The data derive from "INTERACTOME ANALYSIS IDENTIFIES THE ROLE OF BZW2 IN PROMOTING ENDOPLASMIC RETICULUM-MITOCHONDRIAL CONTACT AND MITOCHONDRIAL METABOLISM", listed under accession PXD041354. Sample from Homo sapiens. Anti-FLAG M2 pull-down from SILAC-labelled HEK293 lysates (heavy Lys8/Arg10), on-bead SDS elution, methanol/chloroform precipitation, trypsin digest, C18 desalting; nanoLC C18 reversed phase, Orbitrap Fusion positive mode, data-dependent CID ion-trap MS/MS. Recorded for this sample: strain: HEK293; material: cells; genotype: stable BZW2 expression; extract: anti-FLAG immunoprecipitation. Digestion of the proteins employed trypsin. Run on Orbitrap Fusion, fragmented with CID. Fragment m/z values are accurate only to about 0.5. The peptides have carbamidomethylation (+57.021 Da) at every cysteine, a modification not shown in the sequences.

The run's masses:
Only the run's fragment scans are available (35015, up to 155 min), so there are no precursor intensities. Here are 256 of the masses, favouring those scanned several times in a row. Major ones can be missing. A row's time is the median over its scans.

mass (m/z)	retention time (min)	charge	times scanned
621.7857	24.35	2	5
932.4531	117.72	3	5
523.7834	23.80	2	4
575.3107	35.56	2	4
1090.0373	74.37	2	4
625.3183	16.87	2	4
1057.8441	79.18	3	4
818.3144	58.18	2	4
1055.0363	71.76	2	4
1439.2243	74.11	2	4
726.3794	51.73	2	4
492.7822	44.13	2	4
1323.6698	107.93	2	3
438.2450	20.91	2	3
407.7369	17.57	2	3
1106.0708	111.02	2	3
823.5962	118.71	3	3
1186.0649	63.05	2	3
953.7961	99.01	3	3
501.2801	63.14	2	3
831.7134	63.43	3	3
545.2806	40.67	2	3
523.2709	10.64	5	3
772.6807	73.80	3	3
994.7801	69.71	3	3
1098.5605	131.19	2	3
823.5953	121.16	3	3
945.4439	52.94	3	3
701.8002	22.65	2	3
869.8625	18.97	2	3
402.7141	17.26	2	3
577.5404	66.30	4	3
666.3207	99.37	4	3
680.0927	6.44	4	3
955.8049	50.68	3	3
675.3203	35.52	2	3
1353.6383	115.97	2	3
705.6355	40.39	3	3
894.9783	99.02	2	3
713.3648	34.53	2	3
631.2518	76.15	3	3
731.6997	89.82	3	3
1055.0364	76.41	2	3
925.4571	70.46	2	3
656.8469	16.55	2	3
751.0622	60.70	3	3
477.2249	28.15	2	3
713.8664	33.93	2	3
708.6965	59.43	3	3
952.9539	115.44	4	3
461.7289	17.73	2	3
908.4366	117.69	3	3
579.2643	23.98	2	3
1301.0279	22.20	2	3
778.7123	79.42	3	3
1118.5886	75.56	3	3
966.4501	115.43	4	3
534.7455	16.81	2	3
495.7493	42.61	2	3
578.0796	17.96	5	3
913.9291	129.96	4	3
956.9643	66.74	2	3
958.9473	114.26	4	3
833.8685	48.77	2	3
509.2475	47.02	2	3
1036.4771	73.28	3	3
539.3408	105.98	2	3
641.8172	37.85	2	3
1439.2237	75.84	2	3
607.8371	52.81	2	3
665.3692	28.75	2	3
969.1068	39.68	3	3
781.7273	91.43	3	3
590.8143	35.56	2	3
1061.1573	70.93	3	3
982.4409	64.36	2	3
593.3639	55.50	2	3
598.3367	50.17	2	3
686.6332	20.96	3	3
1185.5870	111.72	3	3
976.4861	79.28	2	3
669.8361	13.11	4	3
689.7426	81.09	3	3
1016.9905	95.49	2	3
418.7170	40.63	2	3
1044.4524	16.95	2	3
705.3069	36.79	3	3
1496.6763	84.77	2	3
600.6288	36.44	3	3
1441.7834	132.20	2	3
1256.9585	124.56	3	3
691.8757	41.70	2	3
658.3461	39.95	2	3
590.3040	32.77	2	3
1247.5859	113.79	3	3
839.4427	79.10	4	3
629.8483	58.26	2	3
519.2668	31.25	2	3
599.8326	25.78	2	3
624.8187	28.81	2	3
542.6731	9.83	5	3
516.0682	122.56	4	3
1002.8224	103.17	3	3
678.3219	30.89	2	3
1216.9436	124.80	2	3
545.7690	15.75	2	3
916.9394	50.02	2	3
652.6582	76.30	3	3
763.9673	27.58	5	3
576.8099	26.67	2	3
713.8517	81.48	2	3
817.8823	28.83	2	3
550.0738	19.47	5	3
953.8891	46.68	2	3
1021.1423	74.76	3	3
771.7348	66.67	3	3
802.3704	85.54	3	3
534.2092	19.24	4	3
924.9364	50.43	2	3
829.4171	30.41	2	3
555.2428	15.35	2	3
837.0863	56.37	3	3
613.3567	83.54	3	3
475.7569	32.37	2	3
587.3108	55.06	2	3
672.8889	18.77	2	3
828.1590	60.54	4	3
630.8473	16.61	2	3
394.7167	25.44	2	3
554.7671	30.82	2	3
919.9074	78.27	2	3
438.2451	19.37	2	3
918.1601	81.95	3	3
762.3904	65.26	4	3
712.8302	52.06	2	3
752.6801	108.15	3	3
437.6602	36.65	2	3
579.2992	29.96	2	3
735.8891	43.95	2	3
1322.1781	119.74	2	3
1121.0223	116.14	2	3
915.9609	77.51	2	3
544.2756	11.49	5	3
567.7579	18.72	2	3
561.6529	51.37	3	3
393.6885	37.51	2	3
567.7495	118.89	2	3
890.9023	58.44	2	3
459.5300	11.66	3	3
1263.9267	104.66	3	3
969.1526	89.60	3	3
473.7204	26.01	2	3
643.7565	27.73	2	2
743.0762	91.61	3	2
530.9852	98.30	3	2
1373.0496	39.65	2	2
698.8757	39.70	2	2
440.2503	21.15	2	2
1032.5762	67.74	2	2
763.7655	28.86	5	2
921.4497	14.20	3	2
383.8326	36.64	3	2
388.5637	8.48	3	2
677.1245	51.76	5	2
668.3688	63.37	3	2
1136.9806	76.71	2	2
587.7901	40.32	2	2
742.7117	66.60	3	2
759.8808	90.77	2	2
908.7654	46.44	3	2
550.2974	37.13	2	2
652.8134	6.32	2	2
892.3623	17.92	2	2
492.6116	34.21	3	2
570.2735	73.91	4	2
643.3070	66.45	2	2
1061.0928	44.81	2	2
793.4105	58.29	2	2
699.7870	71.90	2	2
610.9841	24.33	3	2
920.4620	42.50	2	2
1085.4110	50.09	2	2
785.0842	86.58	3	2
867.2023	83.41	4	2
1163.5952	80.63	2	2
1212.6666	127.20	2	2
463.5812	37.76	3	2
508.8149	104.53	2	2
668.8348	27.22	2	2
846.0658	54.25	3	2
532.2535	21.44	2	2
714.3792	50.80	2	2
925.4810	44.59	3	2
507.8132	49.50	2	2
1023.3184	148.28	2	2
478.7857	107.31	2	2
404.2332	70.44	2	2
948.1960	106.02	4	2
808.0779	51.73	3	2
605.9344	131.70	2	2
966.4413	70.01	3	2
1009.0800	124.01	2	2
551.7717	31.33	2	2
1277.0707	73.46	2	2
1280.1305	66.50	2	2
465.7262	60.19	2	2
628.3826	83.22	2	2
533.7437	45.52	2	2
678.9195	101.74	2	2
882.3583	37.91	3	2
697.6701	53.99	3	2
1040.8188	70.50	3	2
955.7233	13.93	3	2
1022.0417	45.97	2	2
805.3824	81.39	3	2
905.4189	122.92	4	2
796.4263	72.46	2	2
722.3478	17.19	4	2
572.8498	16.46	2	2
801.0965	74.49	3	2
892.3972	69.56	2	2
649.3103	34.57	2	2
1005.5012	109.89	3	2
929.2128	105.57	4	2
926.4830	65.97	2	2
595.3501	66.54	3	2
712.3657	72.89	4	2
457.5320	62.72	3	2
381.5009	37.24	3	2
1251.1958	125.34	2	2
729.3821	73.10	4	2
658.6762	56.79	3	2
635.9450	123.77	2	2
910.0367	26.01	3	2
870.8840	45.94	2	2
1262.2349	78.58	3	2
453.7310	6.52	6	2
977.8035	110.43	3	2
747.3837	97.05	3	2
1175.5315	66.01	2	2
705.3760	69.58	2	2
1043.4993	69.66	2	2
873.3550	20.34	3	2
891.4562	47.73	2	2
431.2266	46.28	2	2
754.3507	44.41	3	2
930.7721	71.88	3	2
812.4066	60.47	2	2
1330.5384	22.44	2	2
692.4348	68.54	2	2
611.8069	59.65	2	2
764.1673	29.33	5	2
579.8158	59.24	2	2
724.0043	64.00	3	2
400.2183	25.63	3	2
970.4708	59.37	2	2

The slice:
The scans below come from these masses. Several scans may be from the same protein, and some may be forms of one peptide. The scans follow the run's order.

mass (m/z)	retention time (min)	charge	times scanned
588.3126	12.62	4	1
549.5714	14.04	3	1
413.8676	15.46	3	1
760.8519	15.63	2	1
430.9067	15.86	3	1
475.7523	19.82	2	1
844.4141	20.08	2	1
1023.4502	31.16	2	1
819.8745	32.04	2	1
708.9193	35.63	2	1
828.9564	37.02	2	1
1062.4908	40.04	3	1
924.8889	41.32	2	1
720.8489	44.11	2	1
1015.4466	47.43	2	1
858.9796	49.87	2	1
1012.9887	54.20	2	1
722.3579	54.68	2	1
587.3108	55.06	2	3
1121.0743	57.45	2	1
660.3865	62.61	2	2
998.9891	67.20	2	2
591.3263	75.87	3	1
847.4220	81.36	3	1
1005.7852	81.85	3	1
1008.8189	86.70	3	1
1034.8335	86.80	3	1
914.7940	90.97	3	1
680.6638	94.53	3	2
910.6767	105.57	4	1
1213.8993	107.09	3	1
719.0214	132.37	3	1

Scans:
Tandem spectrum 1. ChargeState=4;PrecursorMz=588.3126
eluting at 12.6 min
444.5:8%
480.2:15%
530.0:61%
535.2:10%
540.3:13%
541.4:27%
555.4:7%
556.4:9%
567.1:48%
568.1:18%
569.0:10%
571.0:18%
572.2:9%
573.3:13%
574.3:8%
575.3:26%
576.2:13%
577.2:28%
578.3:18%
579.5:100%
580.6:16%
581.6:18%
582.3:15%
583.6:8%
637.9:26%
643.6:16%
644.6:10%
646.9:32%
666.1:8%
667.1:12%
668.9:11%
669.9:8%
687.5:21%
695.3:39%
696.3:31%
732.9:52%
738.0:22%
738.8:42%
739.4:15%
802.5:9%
What each peak is: 530.0 y10^2+; 646.9 b11^2+; 666.1 b18^3+; 687.5 y13^2+ or b12-H2O^2+; 695.3 y6; 738.0 y14^2+; 738.8 y20^3+; 802.5 y15^2+
Proposed sequence: K[Label:13C(6)15N(2)]ESK[Label:13C(6)15N(2)]EEETSIDVAGK[Label:13C(6)15N(2)]PNEVTK[Label:13C(6)15N(2)], 99%
Source protein: Monocarboxylate transporter 1 (SLC16A1, P53985)

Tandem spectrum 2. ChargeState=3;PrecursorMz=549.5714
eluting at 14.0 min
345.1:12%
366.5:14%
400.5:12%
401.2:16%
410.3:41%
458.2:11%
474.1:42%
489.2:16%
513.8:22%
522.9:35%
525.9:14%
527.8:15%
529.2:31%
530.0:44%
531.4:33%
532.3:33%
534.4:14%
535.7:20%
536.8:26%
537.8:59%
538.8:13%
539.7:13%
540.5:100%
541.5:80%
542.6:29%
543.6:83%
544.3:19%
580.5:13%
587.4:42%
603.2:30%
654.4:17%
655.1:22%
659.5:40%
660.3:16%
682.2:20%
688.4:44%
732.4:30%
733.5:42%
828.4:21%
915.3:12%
What each peak is: 345.1 y2; 410.3 y6^2+; 458.2 b8^2+; 474.1 y3; 513.8 b9-H2O^2+; 522.9 b9^2+; 543.6 precursor-H2O^3+; 587.4 b10^2+; 603.2 y4; 828.4 b7; 915.3 b8
Proposed sequence: IIHEDGYSEEECR[Label:13C(6)15N(4)], 80%
Source protein: Guanine nucleotide-binding protein G(i) subunit alpha-2 (GNAI2, P04899), if the peptide is right

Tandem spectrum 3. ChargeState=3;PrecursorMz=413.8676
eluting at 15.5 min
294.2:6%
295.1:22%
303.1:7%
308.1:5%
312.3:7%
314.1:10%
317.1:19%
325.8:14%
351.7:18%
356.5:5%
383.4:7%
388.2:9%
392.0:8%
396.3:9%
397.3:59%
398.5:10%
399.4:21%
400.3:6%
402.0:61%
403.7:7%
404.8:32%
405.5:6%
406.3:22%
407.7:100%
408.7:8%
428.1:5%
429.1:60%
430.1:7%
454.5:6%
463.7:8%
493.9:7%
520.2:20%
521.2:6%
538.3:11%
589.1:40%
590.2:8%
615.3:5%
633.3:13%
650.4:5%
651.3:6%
What each peak is: 295.1 y4^2+; 314.1 y2; 317.1 b5-H2O^2+; 351.7 y5^2+; 397.3 b6-H2O^2+; 406.3 b6^2+; 429.1 y3; 430.1 y3 isotope; 463.7 b7^2+ or y7-H2O^2+; 538.3 b4; 589.1 y4; 590.2 y4 isotope; 633.3 b5-H2O; 651.3 b5
Proposed sequence: ER[Label:13C(6)15N(4)]LELCDER[Label:13C(6)15N(4)], 95%
Source protein: Cytochrome b-c1 complex subunit 6, mitochondrial (UQCRH, P07919)

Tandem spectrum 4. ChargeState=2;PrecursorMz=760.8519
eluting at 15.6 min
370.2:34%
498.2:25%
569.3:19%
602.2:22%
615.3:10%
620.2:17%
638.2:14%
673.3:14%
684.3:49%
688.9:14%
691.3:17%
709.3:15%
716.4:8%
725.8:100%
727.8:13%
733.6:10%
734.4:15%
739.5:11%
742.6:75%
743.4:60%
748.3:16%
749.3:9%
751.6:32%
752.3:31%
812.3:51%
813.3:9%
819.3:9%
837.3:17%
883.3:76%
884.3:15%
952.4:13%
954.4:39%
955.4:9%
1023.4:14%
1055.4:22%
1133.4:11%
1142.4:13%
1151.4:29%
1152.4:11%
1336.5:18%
What each peak is: 370.2 y3; 498.2 y4; 569.3 y5; 615.3 y12^2+; 620.2 b7-H2O; 638.2 b7; 684.3 y6; 688.9 y13^2+; 691.3 b8-H2O; 709.3 b8; 751.6 precursor-H2O^2+; 812.3 y7; 813.3 y7 isotope; 819.3 b9-H2O; 837.3 b9; 883.3 y8; 884.3 y8 isotope; 952.4 b10; 954.4 y9; 955.4 y9 isotope; 1023.4 b11; 1055.4 y10; 1133.4 b12-H2O; 1142.4 y11; 1151.4 b12; 1152.4 b12 isotope; 1336.5 b14
Proposed sequence: GSFSSTAAQDAQGQR[Label:13C(6)15N(4)], 99%
Source protein: Integral membrane protein GPR180 (GPR180, Q86V85)

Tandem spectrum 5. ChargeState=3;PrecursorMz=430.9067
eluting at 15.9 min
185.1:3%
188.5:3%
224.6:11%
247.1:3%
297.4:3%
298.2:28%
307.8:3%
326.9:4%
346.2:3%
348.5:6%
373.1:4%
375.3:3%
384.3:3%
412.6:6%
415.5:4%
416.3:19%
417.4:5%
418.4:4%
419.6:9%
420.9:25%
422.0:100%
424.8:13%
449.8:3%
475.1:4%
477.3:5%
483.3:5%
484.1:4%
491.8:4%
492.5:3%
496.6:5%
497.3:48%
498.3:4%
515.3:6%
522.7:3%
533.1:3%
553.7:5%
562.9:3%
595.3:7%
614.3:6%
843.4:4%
What each peak is: 185.1 y1; 224.6 b3^2+; 298.2 y2; 422.0 y7^2+; 497.3 b8^2+; 562.9 y9^2+; 843.4 y7
Proposed sequence: R[Label:13C(6)15N(4)]R[Label:13C(6)15N(4)]DFTPAELR[Label:13C(6)15N(4)], 99%
Source protein: Membrane-associated progesterone receptor component 1 (PGRMC1, O00264)

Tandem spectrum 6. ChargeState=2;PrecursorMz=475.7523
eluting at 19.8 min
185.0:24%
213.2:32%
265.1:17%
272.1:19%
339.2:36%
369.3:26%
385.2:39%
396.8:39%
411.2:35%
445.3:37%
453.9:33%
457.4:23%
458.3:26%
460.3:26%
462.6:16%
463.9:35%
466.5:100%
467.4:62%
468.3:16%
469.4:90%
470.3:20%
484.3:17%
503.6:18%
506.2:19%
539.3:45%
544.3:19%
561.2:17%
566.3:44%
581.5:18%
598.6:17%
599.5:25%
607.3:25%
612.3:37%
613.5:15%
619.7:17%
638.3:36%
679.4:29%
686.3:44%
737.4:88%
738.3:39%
What each peak is: 185.0 y1; 369.3 y5^2+; 445.3 y3; 466.5 precursor-H2O^2+; 506.2 b5; 737.4 y5; 738.3 y5 isotope
Proposed sequence: GGVEYLFR[Label:13C(6)15N(4)], 95%
Source protein: Titin (TTN, Q8WZ42)

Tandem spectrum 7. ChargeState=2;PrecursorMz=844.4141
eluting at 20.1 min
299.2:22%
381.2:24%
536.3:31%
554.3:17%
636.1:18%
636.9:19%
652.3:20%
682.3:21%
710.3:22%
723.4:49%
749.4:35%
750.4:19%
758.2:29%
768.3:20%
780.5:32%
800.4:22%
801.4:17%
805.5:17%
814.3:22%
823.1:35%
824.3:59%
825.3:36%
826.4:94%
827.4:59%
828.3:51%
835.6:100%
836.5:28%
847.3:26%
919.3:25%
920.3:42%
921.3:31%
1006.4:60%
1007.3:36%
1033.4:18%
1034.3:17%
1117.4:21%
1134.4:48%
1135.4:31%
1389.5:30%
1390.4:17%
What each peak is: 381.2 y3; 536.3 b7-H2O; 554.3 b7; 652.3 y6; 682.3 b8; 723.4 y13^2+; 749.4 y7; 750.4 y7 isotope; 780.5 y15^2+; 814.3 a9; 824.3 b9-H2O; 825.3 b9-H2O isotope; 835.6 precursor-H2O^2+; 1006.4 y9; 1007.3 y9 isotope; 1117.4 y10-NH3; 1134.4 y10; 1135.4 y10 isotope
Proposed sequence: AGGGPTLQCPPPSSPEK[Label:13C(6)15N(2)], 90%
Source protein: Membrane-bound acylglycerophosphatidylinositol O-acyltransferase MBOAT7 (MBOAT7, Q96N66)

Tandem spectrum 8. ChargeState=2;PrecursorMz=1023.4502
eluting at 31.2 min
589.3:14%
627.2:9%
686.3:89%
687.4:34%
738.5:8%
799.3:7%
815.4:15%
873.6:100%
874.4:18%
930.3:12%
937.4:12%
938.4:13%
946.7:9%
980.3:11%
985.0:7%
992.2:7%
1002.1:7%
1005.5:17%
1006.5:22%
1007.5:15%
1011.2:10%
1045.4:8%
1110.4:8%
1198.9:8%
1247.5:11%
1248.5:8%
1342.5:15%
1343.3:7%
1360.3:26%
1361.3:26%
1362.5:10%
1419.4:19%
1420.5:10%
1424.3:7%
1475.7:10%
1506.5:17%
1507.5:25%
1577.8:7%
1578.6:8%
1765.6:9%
What each peak is: 589.3 y5; 627.2 b7; 686.3 y6; 687.4 y6 isotope; 799.3 b9; 815.4 y7; 873.6 y17^2+; 930.3 y8; 937.4 y18^2+; 1045.4 y9; 1247.5 y11; 1248.5 y11 isotope; 1342.5 b14-H2O; 1360.3 b14; 1361.3 b14 isotope; 1419.4 y13; 1420.5 y13 isotope; 1506.5 y14; 1577.8 y15
Proposed sequence: GDQPAASGDSDDDEPPPLPR[Label:13C(6)15N(4)], 99%
Source protein: Membrane-associated progesterone receptor component 1 (PGRMC1, O00264)

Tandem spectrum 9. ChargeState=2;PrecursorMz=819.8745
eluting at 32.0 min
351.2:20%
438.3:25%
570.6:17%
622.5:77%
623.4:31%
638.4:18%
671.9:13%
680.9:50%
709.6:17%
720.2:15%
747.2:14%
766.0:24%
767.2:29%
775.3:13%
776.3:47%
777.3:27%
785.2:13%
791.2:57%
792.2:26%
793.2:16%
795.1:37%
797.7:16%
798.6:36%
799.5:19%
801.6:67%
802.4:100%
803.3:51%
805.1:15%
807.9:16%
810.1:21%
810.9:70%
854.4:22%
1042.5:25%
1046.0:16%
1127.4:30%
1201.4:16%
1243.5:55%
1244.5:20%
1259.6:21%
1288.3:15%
What each peak is: 351.2 y3; 438.3 y4; 638.4 y6; 671.9 y13-H2O^2+; 680.9 y13^2+; 767.2 b7-H2O; 785.2 b7; 810.9 precursor-H2O^2+; 854.4 y8; 1042.5 y10; 1201.4 b11; 1259.6 y12; 1288.3 b12
Proposed sequence: DYTGCSTSESLSPVK[Label:13C(6)15N(2)], 99%
Source protein: Myelin protein zero-like protein 1 (MPZL1, O95297)

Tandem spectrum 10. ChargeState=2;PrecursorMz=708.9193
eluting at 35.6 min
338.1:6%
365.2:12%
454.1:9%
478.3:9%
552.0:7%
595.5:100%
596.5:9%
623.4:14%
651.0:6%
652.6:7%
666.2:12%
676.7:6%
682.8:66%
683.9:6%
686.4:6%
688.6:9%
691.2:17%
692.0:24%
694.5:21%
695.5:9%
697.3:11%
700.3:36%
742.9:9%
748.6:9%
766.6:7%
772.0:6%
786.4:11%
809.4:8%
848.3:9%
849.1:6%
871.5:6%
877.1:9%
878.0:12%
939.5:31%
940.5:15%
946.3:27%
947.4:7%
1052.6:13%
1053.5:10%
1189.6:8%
What each peak is: 365.2 b3; 478.3 b4; 595.5 y11^2+; 652.6 y6; 694.5 b6; 695.5 b6 isotope; 700.3 precursor-H2O^2+; 939.5 y9; 940.5 y9 isotope; 1052.6 y10; 1053.5 y10 isotope; 1189.6 y11
Proposed sequence: VQHITDATLAIVK[Label:13C(6)15N(2)], 75%
Source protein: Acylglycerol kinase, mitochondrial (AGK, Q53H12), if the peptide is right

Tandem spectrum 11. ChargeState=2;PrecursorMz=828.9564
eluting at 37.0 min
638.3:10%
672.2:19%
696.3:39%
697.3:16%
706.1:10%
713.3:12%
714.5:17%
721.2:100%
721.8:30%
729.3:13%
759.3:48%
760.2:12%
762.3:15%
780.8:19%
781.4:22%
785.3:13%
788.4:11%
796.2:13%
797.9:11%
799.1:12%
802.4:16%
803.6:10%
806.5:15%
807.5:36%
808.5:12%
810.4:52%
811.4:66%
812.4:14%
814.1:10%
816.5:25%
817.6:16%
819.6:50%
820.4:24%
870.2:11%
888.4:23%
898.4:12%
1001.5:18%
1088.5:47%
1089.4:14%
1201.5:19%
What each peak is: 638.3 b6-H2O; 759.3 y6; 760.2 y6 isotope; 819.6 precursor-H2O^2+; 888.4 y7; 898.4 b8; 1001.5 y8; 1088.5 y9; 1089.4 y9 isotope; 1201.5 y10
Proposed sequence: VEQVLSLEPQHELK[Label:13C(6)15N(2)], 90%
Source protein: Vesicle-associated membrane protein-associated protein B/C (VAPB, O95292)

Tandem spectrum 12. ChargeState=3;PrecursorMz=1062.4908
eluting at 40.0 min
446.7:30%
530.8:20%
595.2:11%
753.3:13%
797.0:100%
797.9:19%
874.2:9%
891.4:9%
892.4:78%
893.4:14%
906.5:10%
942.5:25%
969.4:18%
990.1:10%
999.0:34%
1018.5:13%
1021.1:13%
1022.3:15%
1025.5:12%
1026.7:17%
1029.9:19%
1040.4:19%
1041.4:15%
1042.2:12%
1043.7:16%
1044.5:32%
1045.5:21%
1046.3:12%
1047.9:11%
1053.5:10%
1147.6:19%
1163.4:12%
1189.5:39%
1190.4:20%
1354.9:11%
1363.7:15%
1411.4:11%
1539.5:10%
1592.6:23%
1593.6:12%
What each peak is: 446.7 y9^2+; 530.8 y11^2+; 595.2 y12^2+; 753.3 b8; 892.4 y9; 893.4 y9 isotope; 942.5 b21^2+; 990.1 b22-H2O^2+; 999.0 b22^2+; 1025.5 b11; 1147.6 b25^2+; 1189.5 y12; 1190.4 y12 isotope; 1363.7 y29^2+; 1411.4 b15; 1539.5 b17
Proposed sequence: GEGESPPVNGTDEAAGATGDAIEPAPPSQGAEAK[Label:13C(6)15N(2)], 60%
Source protein: MARCKS-related protein (MARCKSL1, P49006), if the peptide is right

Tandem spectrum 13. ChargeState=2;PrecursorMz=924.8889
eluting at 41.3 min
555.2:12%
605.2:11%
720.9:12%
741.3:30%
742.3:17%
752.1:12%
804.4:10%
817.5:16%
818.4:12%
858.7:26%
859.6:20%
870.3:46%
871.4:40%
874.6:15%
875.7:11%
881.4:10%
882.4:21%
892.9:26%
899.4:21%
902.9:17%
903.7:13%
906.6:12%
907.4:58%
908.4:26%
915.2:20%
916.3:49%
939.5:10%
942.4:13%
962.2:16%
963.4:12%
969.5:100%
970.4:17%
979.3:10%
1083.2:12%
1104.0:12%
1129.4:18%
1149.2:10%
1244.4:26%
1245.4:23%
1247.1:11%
What each peak is: 555.2 y5; 605.2 b5; 741.3 y7; 742.3 y7 isotope; 870.3 y8; 962.2 b8-NH3; 963.4 b8-NH3 isotope; 969.5 y9; 970.4 y9 isotope; 979.3 b8; 1129.4 y10; 1244.4 y11; 1245.4 y11 isotope
Proposed sequence: VDENFDCVEADDVEGK[Label:13C(6)15N(2)], 99%
Source protein: Histone acetyltransferase type B catalytic subunit (HAT1, O14929)

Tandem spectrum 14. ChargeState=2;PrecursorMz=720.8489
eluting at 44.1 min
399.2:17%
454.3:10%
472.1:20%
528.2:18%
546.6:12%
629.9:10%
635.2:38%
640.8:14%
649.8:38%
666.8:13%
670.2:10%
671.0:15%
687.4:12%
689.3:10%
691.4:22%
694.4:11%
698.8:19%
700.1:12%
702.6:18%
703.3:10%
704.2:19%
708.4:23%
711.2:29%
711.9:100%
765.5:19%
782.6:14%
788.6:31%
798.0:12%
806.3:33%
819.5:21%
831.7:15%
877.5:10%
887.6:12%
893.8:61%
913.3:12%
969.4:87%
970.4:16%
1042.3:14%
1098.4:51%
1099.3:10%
What each peak is: 399.2 y3; 472.1 b5; 528.2 y4; 635.2 b6; 649.8 y10^2+; 691.4 y5; 711.9 precursor-H2O^2+; 806.3 y6; 913.3 b8; 969.4 y7; 970.4 y7 isotope; 1042.3 b9; 1098.4 y8; 1099.3 y8 isotope
Proposed sequence: AASLEYDYETIR[Label:13C(6)15N(4)], 99%
Source protein: Membrane-bound acylglycerophosphatidylinositol O-acyltransferase MBOAT7 (MBOAT7, Q96N66)

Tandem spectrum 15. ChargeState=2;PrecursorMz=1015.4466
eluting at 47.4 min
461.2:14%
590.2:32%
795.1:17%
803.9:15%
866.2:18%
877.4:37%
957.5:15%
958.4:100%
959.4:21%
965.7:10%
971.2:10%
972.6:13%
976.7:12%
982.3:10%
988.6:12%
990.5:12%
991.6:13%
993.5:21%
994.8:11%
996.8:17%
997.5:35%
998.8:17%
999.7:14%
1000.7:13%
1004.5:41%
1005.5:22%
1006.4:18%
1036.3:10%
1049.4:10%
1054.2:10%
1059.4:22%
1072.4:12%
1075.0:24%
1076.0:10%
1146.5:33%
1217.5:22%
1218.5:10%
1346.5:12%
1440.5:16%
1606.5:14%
What each peak is: 590.2 y5; 795.1 b6-H2O; 803.9 y15^2+; 866.2 b7-H2O; 877.4 y16^2+; 958.4 y9; 959.4 y9 isotope; 971.2 b8; 1054.2 b9-H2O; 1059.4 y10; 1072.4 b9; 1146.5 y11; 1217.5 y12; 1218.5 y12 isotope; 1346.5 y13; 1440.5 b13; 1606.5 y15
Proposed sequence: EM[Oxidation]FPYEASTPTGISASCR[Label:13C(6)15N(4)], 90%
Source protein: Lamina-associated polypeptide 2, isoforms beta/gamma (TMPO, P42167)

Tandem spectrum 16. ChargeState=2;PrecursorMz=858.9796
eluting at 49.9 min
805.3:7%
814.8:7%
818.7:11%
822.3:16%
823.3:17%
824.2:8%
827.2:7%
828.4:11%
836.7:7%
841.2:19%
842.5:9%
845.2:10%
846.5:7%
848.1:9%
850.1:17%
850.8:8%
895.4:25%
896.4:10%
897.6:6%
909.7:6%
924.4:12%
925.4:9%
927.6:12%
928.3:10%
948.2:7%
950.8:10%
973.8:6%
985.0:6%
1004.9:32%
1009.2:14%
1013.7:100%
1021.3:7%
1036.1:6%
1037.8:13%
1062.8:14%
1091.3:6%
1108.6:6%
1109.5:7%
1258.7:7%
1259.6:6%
What each peak is: no assignments
Proposed sequence: unassigned

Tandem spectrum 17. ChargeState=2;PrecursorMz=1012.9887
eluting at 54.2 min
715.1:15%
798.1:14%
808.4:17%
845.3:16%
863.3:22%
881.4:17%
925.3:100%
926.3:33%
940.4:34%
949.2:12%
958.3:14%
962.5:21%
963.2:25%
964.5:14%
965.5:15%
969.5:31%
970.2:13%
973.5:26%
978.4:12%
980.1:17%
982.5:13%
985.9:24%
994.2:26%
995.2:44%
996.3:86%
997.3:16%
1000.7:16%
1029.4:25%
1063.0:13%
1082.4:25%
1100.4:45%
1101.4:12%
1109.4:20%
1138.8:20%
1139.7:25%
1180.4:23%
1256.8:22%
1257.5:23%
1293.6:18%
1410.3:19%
What each peak is: 845.3 b9; 925.3 y10; 926.3 y10 isotope; 996.3 y11; 997.3 y11 isotope; 1029.4 b11; 1082.4 b12-H2O; 1100.4 b12; 1101.4 b12 isotope; 1109.4 y12; 1180.4 y13; 1293.6 y14
Proposed sequence: GSGDVCGVLALAPGTNAGDGAR[Label:13C(6)15N(4)], 60%
Source protein: Probable N-acetyltransferase 14 (NAT14, Q8WUY8), if the peptide is right

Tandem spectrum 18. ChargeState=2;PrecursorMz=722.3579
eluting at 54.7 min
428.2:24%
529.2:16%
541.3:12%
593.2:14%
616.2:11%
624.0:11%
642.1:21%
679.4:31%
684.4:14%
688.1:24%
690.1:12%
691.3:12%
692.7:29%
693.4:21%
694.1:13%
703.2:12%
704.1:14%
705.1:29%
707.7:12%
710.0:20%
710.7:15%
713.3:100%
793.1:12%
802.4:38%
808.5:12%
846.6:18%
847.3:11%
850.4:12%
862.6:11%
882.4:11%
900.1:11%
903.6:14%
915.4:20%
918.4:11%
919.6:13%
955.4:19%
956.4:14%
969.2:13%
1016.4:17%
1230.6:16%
What each peak is: 428.2 y3; 529.2 b5; 541.3 y4; 642.1 b6; 688.1 y5; 713.3 precursor-H2O^2+; 802.4 y6; 903.6 b8; 915.4 y7; 1016.4 b9; 1230.6 y10
Proposed sequence: NVDEAINFINER[Label:13C(6)15N(4)], 99%
Source protein: Aldehyde dehydrogenase family 3 member A2 (ALDH3A2, P51648)

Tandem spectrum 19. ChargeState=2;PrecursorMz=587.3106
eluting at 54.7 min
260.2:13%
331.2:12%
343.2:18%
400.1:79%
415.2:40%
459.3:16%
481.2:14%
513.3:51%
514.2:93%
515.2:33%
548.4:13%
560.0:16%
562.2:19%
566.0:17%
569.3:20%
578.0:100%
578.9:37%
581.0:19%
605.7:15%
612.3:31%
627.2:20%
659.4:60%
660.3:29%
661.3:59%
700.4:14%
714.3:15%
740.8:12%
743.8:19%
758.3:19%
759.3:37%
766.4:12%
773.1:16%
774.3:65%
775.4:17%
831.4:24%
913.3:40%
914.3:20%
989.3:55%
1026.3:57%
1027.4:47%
What each peak is: 343.2 y3; 400.1 y4; 415.2 b4; 513.3 y5; 562.2 b5; 578.0 precursor-H2O^2+; 612.3 y6; 661.3 b6; 759.3 y7; 774.3 b7; 775.4 b7 isotope; 831.4 b8; 989.3 y9
Proposed sequence: ALDDFVLGSAR[Label:13C(6)15N(4)], 99%
Source protein: PRA1 family protein 2 (PRAF2, O60831)

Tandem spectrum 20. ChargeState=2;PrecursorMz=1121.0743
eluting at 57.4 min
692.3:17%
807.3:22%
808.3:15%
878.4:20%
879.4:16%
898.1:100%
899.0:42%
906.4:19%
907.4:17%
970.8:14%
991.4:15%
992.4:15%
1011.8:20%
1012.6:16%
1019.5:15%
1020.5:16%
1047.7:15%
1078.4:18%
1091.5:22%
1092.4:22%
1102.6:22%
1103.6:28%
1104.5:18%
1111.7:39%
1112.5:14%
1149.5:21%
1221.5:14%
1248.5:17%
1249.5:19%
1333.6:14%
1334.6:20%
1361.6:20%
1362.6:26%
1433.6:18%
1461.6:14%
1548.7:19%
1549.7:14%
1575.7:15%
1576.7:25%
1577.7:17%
What each peak is: no assignments
Proposed sequence: unidentified

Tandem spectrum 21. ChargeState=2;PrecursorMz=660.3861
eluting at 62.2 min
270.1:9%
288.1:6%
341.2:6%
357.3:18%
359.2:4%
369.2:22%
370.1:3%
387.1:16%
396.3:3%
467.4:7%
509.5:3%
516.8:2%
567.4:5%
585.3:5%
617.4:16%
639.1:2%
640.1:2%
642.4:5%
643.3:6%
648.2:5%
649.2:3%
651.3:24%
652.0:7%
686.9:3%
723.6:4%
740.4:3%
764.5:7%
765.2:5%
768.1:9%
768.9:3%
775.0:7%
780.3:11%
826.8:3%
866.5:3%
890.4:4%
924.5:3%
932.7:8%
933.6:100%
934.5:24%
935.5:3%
What each peak is: 270.1 b3-H2O; 288.1 b3; 359.2 a4; 369.2 b4-H2O; 370.1 b4-H2O isotope; 387.1 b4; 396.3 y3; 509.5 y4; 516.8 y9^2+; 567.4 y10^2+; 651.3 precursor-H2O^2+; 723.6 y6; 924.5 b9; 933.6 y8; 934.5 y8 isotope
Proposed sequence: GETVPLDVLQIK[Label:13C(6)15N(2)], 99%
Source protein: Acylglycerol kinase, mitochondrial (AGK, Q53H12)

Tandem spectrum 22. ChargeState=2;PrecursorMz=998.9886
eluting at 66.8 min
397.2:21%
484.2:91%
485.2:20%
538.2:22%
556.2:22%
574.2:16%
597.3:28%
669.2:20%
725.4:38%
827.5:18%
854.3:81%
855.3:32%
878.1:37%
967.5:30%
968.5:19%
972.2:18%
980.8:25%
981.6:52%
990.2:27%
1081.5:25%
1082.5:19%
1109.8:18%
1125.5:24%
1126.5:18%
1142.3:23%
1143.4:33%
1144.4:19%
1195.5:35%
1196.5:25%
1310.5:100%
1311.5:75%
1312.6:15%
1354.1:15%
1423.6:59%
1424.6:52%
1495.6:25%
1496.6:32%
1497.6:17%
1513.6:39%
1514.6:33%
What each peak is: 397.2 y3; 484.2 y4; 485.2 y4 isotope; 556.2 b5-H2O; 574.2 b5; 597.3 y5; 669.2 b6-H2O; 725.4 y6; 827.5 y14^2+; 854.3 y7; 855.3 y7 isotope; 878.1 y15^2+; 967.5 y8; 968.5 y8 isotope; 990.2 precursor-H2O^2+; 1081.5 y9; 1082.5 y9 isotope; 1125.5 b10-H2O; 1143.4 b10; 1144.4 b10 isotope; 1195.5 y10; 1196.5 y10 isotope; 1310.5 y11; 1311.5 y11 isotope; 1423.6 y12; 1424.6 y12 isotope; 1495.6 b13-H2O; 1496.6 b13-NH3; 1497.6 b13-NH3 isotope; 1513.6 b13; 1514.6 b13 isotope
Proposed sequence: ELTTEIDNNIEQISSYK, 99%
Source protein: Keratin, type I cytoskeletal 10 (KRT10, P13645) (or a close relative), a common contaminant

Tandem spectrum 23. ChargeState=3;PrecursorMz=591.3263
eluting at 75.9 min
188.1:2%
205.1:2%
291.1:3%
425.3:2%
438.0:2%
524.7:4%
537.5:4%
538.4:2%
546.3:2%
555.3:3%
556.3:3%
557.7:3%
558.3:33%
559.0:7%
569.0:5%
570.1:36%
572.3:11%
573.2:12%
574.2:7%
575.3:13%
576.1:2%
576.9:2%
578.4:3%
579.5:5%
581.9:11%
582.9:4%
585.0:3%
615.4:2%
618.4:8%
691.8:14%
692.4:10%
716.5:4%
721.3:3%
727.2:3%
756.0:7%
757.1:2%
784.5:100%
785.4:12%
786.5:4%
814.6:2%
What each peak is: 205.1 b2; 569.0 y9^2+; 572.3 y15^3+; 618.4 y10^2+ or b7-H2O; 691.8 y11^2+; 756.0 y13^2+; 784.5 y14^2+
Proposed sequence: GM[Oxidation]GGAFVLVLYDEIK[Label:13C(6)15N(2)]K[Label:13C(6)15N(2)], 45%; or GM[Oxidation]GGAFVLVLYDELK[Label:13C(6)15N(2)]K[Label:13C(6)15N(2)], 45%
Source protein: ADP/ATP translocase 2 (SLC25A5, P05141) (or a close relative)

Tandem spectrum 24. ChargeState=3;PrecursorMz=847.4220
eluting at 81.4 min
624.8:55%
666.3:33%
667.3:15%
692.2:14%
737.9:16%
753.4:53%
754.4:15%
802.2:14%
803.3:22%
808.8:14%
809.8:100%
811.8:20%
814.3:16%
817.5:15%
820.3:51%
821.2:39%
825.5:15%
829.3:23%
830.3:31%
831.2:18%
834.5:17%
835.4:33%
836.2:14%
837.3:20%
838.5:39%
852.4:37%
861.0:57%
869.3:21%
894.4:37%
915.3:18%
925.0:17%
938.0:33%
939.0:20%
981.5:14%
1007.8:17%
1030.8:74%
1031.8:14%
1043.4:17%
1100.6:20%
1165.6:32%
What each peak is: 666.3 y5; 667.3 y5 isotope; 692.2 b6; 753.4 y6; 754.4 y6 isotope; 803.3 b7-NH3 or y14-H2O^2+; 820.3 b7; 852.4 y7; 861.0 y15^2+; 894.4 b16^2+; 925.0 y16^2+; 938.0 b17^2+; 981.5 y8; 1100.6 b20^2+
Proposed sequence: LASYWAQPQDALSQEVSPEVWK[Label:13C(6)15N(2)], 90%
Source protein: Acylglycerol kinase, mitochondrial (AGK, Q53H12)

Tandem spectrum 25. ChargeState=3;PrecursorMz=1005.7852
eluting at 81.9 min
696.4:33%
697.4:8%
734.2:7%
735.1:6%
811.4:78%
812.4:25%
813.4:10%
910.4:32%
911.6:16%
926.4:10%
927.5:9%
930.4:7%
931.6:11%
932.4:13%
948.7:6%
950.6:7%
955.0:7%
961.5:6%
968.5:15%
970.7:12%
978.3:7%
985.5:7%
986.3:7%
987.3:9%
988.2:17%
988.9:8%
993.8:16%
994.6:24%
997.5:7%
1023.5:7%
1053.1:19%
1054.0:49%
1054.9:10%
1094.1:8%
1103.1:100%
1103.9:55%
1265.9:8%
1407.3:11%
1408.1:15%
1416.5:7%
What each peak is: 696.4 y6; 697.4 y6 isotope; 734.2 b7; 811.4 y7; 812.4 y7 isotope; 910.4 y8; 911.6 y8 isotope; 932.4 b16^2+ or a9; 955.0 y16-H2O^2+; 1023.5 y9; 1094.1 b19-H2O^2+; 1103.1 b19^2+; 1407.3 b25-H2O^2+
Proposed sequence: MLTESGDPEEEEEEEEELVDPLTTVR[Label:13C(6)15N(4)], 60%
Source protein: Cytochrome b-c1 complex subunit 6, mitochondrial (UQCRH, P07919) (or a close relative), if the peptide is right

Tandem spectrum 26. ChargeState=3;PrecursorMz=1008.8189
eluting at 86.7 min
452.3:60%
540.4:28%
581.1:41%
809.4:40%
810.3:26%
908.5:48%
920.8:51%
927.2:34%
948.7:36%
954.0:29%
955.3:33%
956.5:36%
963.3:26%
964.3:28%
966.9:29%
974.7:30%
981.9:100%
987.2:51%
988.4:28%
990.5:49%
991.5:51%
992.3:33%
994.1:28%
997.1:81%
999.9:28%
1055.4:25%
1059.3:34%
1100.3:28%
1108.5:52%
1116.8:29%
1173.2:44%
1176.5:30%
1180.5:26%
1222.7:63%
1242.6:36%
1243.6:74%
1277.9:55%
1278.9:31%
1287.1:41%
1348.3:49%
What each peak is: 452.3 y4; 540.4 b5; 581.1 y5; 809.4 y7; 810.3 y7 isotope; 908.5 y8; 920.8 b19^2+; 964.3 y18-H2O^2+ or y18-NH3^2+; 1055.4 y9; 1059.3 b21^2+; 1108.5 b22^2+; 1173.2 b23^2+; 1222.7 b24^2+; 1287.1 b25^2+; 1348.3 y26^2+
Proposed sequence: SLEPLPSSGPDFGGLGEEAEFVEVEPEAK[Label:13C(6)15N(2)], 90%
Source protein: Sorting and assembly machinery component 50 homolog (SAMM50, Q9Y512)

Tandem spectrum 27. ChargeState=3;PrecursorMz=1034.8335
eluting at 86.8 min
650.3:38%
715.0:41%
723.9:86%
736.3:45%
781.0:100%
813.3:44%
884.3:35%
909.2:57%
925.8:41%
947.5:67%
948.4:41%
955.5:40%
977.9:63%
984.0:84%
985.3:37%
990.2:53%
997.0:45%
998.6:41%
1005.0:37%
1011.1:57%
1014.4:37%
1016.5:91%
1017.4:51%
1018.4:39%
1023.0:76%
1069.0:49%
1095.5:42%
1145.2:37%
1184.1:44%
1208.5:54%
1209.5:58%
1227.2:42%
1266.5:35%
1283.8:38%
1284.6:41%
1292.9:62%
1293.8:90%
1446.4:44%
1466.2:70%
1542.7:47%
What each peak is: 1011.1 y24^3+; 1209.5 b20^2+; 1266.5 b21^2+
Proposed sequence: AYHMMNKFLGSFIDHVHKEMDYFIK via the M+1 peak, 50%; or PGSKTYVVTGNMGSNDKVGDFVATDLDTGR via the M+1 peak, 10%
Source protein: Meckelin (TMEM67, Q5HYA8), if the peptide is right

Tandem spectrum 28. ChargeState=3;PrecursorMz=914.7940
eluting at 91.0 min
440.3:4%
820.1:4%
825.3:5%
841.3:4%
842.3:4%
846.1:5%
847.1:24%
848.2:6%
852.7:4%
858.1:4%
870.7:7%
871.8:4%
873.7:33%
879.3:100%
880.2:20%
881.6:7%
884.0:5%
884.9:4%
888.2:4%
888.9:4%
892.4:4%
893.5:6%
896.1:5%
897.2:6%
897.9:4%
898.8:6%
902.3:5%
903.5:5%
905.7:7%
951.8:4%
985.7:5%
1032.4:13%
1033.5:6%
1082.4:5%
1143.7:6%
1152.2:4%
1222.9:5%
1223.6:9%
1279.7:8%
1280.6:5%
What each peak is: 440.3 y4; 841.3 b8; 847.1 y7 or b16-H2O^2+; 1032.4 y9; 1033.5 y9 isotope; 1082.4 b10; 1279.7 b24^2+
Proposed sequence: VVLDGEEVQIDILDTAGQEDYAAIR[Label:13C(6)15N(4)], 60%
Source protein: Ras-related protein Ral-A (RALA, P11233) (or a close relative), if the peptide is right

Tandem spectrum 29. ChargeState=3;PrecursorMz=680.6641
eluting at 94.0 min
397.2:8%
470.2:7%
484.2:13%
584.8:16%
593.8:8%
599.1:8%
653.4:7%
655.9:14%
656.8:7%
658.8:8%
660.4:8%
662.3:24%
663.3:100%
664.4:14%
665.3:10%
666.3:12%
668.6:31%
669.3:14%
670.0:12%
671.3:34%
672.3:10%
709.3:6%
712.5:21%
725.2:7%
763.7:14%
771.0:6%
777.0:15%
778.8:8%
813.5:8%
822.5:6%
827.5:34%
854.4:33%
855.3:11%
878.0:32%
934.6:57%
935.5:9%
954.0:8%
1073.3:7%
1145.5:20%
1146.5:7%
Against scan 22, this peptide measures about 43.01 Da heavier. The peaks in common include scan 22's y3, y4, y6, y7, y14^2+ and y15^2+.
What each peak is: 397.2 y3; 470.2 b4-H2O; 484.2 y4; 584.8 b10-H2O^2+; 593.8 b10^2+; 599.1 b5-H2O; 655.9 y11^2+; 712.5 y12^2+; 725.2 y6; 777.0 y13^2+; 778.8 b13^2+; 813.5 b14-H2O^2+; 822.5 b14^2+; 827.5 y14^2+; 854.4 y7; 855.3 y7 isotope; 878.0 y15^2+; 934.6 y16^2+; 1073.3 b9
Proposed sequence: [Carbamyl]-ELTTEIDNNIEQISSYK, 75%
Source protein: Keratin, type I cytoskeletal 10 (KRT10, P13645) (or a close relative), a common contaminant, if the peptide is right

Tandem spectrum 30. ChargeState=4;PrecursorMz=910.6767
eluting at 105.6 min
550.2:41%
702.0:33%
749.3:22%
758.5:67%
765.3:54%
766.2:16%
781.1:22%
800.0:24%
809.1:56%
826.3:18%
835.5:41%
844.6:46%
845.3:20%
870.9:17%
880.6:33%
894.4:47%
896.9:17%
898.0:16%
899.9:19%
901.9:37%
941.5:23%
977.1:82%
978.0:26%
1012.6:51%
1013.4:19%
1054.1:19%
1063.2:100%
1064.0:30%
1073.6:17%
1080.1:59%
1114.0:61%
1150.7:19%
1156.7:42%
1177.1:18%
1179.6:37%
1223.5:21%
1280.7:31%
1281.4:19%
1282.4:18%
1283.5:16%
What each peak is: 550.2 y4; 702.0 b12^2+; 758.5 b13^2+; 765.3 y6; 766.2 y6 isotope; 809.1 b14^2+; 835.5 b15-H2O^2+; 844.6 b15^2+; 870.9 b16-H2O^2+; 894.4 y7; 941.5 y15^2+; 977.1 y16^2+; 1012.6 y17^2+; 1054.1 y18-H2O^2+; 1063.2 y18^2+; 1177.1 y20^2+; 1179.6 b21^2+; 1223.5 b22^2+; 1280.7 b23^2+
Proposed sequence: EALK[Label:13C(6)15N(2)]DEYDDLSDLTAAQQETLSDWESQFTFK[Label:13C(6)15N(2)], 90%
Source protein: Membrane-associated progesterone receptor component 1 (PGRMC1, O00264)

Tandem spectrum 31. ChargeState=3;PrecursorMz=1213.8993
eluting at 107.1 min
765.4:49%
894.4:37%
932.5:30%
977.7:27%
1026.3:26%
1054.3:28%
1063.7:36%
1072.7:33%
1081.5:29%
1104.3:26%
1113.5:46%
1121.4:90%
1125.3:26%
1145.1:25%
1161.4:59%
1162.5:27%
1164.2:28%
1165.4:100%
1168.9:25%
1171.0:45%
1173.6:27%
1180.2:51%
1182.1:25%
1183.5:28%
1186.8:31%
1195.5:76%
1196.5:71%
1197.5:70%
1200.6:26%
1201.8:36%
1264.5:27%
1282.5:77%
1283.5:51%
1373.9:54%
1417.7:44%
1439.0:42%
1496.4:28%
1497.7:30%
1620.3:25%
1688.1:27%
What each peak is: 765.4 y6; 894.4 y7; 932.5 y15-H2O^2+; 1072.7 b19^2+; 1183.5 b10-NH3; 1195.5 y9; 1196.5 y9 isotope; 1264.5 y10-H2O; 1282.5 y10; 1283.5 y10 isotope; 1373.9 b24^2+
Proposed sequence: EALK[Label:13C(6)15N(2)]DEYDDLSDLTAAQQETLSDWESQFTFK[Label:13C(6)15N(2)], 60%
Source protein: Membrane-associated progesterone receptor component 1 (PGRMC1, O00264), if the peptide is right

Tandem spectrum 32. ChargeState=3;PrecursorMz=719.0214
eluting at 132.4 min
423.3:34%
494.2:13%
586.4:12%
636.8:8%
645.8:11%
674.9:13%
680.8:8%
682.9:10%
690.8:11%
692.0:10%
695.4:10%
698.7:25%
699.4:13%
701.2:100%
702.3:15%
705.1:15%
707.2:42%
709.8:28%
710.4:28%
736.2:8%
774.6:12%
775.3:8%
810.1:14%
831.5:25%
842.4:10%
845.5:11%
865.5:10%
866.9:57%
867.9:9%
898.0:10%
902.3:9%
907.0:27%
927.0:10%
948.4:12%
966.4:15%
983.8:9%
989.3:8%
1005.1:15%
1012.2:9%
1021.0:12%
What each peak is: 423.3 y3; 494.2 y4; 586.4 b10-H2O^2+; 636.8 b11-H2O^2+; 645.8 b11^2+; 701.2 b12-H2O^2+; 705.1 y12^2+; 710.4 b12^2+; 736.2 y6; 831.5 b14^2+; 842.4 y14^2+ or b7-H2O; 865.5 y7; 866.9 b15^2+; 907.0 y15^2+; 948.4 b16^2+ or y8-H2O; 966.4 y8; 989.3 b8; 1005.1 b17^2+; 1021.0 y17^2+
Proposed sequence: [Carbamyl]-ADLEM[Oxidation]QIESLTEELAYLK, 70%
Source protein: Keratin, type I cytoskeletal 10 (KRT10, P13645) (or a close relative), a common contaminant, if the peptide is right

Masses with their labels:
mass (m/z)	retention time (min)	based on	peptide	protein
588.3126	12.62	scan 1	K[Label:13C(6)15N(2)]ESK[Label:13C(6)15N(2)]EEETSIDVAGK[Label:13C(6)15N(2)]PNEVTK[Label:13C(6)15N(2)]	SLC16A1
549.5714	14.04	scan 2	IIHEDGYSEEECR[Label:13C(6)15N(4)] (uncertain)	GNAI2, if the peptide is right
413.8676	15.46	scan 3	ER[Label:13C(6)15N(4)]LELCDER[Label:13C(6)15N(4)]	UQCRH
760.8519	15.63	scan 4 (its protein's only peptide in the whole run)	GSFSSTAAQDAQGQR[Label:13C(6)15N(4)]	GPR180 (rests on one peptide)
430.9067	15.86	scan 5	R[Label:13C(6)15N(4)]R[Label:13C(6)15N(4)]DFTPAELR[Label:13C(6)15N(4)]	PGRMC1
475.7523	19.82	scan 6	GGVEYLFR[Label:13C(6)15N(4)]	TTN
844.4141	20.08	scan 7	AGGGPTLQCPPPSSPEK[Label:13C(6)15N(2)]	MBOAT7
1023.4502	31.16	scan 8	GDQPAASGDSDDDEPPPLPR[Label:13C(6)15N(4)]	PGRMC1
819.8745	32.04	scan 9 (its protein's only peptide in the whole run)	DYTGCSTSESLSPVK[Label:13C(6)15N(2)]	MPZL1 (rests on one peptide)
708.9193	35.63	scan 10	VQHITDATLAIVK[Label:13C(6)15N(2)] (uncertain)	AGK, if the peptide is right
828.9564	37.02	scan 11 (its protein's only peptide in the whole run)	VEQVLSLEPQHELK[Label:13C(6)15N(2)]	VAPB (rests on one peptide)
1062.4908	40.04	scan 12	GEGESPPVNGTDEAAGATGDAIEPAPPSQGAEAK[Label:13C(6)15N(2)] (uncertain)	MARCKSL1, if the peptide is right
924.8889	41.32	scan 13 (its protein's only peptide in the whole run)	VDENFDCVEADDVEGK[Label:13C(6)15N(2)]	HAT1 (rests on one peptide)
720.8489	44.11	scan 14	AASLEYDYETIR[Label:13C(6)15N(4)]	MBOAT7
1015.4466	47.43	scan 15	EM[Oxidation]FPYEASTPTGISASCR[Label:13C(6)15N(4)]	TMPO
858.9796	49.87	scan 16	unlabelled	-
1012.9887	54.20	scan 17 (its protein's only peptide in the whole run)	GSGDVCGVLALAPGTNAGDGAR[Label:13C(6)15N(4)] (uncertain)	NAT14, if the peptide is right (rests on one peptide)
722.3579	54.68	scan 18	NVDEAINFINER[Label:13C(6)15N(4)]	ALDH3A2
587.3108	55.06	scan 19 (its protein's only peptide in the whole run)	ALDDFVLGSAR[Label:13C(6)15N(4)]	PRAF2 (rests on one peptide)
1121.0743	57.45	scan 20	unlabelled	-
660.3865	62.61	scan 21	GETVPLDVLQIK[Label:13C(6)15N(2)]	AGK
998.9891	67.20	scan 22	ELTTEIDNNIEQISSYK	KRT10 (or a close relative), a contaminant
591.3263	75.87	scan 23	GM[Oxidation]GGAFVLVLYDEIK[Label:13C(6)15N(2)]K[Label:13C(6)15N(2)] (I or L uncertain)	SLC25A5 (or a close relative)
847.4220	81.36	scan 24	LASYWAQPQDALSQEVSPEVWK[Label:13C(6)15N(2)]	AGK
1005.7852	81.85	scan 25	MLTESGDPEEEEEEEEELVDPLTTVR[Label:13C(6)15N(4)] (uncertain)	UQCRH (or a close relative), if the peptide is right
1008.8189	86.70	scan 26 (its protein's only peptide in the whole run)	SLEPLPSSGPDFGGLGEEAEFVEVEPEAK[Label:13C(6)15N(2)]	SAMM50 (rests on one peptide)
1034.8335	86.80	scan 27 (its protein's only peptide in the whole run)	AYHMMNKFLGSFIDHVHKEMDYFIK via the M+1 peak (uncertain)	TMEM67, if the peptide is right (rests on one peptide)
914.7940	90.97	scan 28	VVLDGEEVQIDILDTAGQEDYAAIR[Label:13C(6)15N(4)] (uncertain)	RALA (or a close relative), if the peptide is right
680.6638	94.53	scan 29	[Carbamyl]-ELTTEIDNNIEQISSYK (uncertain)	KRT10 (or a close relative), a contaminant, if the peptide is right
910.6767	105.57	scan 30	EALK[Label:13C(6)15N(2)]DEYDDLSDLTAAQQETLSDWESQFTFK[Label:13C(6)15N(2)]	PGRMC1
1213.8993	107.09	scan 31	EALK[Label:13C(6)15N(2)]DEYDDLSDLTAAQQETLSDWESQFTFK[Label:13C(6)15N(2)] (uncertain)	PGRMC1, if the peptide is right
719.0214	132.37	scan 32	[Carbamyl]-ADLEM[Oxidation]QIESLTEELAYLK (uncertain)	KRT10 (or a close relative), a contaminant, if the peptide is right

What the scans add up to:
- Scans 5, 8 and 30: 3 peptides of Membrane-associated progesterone receptor component 1 (PGRMC1, O00264). These scans cover residues 48-67, 70-79 and 133-163 of its 195 residues. Scan 31 may belong here too.
- Scans 7 and 14: 2 peptides of Membrane-bound acylglycerophosphatidylinositol O-acyltransferase MBOAT7 (MBOAT7, Q96N66). These scans cover residues 272-300 of its 472 residues.
- Scans 21 and 24: 2 peptides of Acylglycerol kinase, mitochondrial (AGK, Q53H12). These scans cover residues 185-196 and 283-304 of its 422 residues. Scan 10 may belong here too.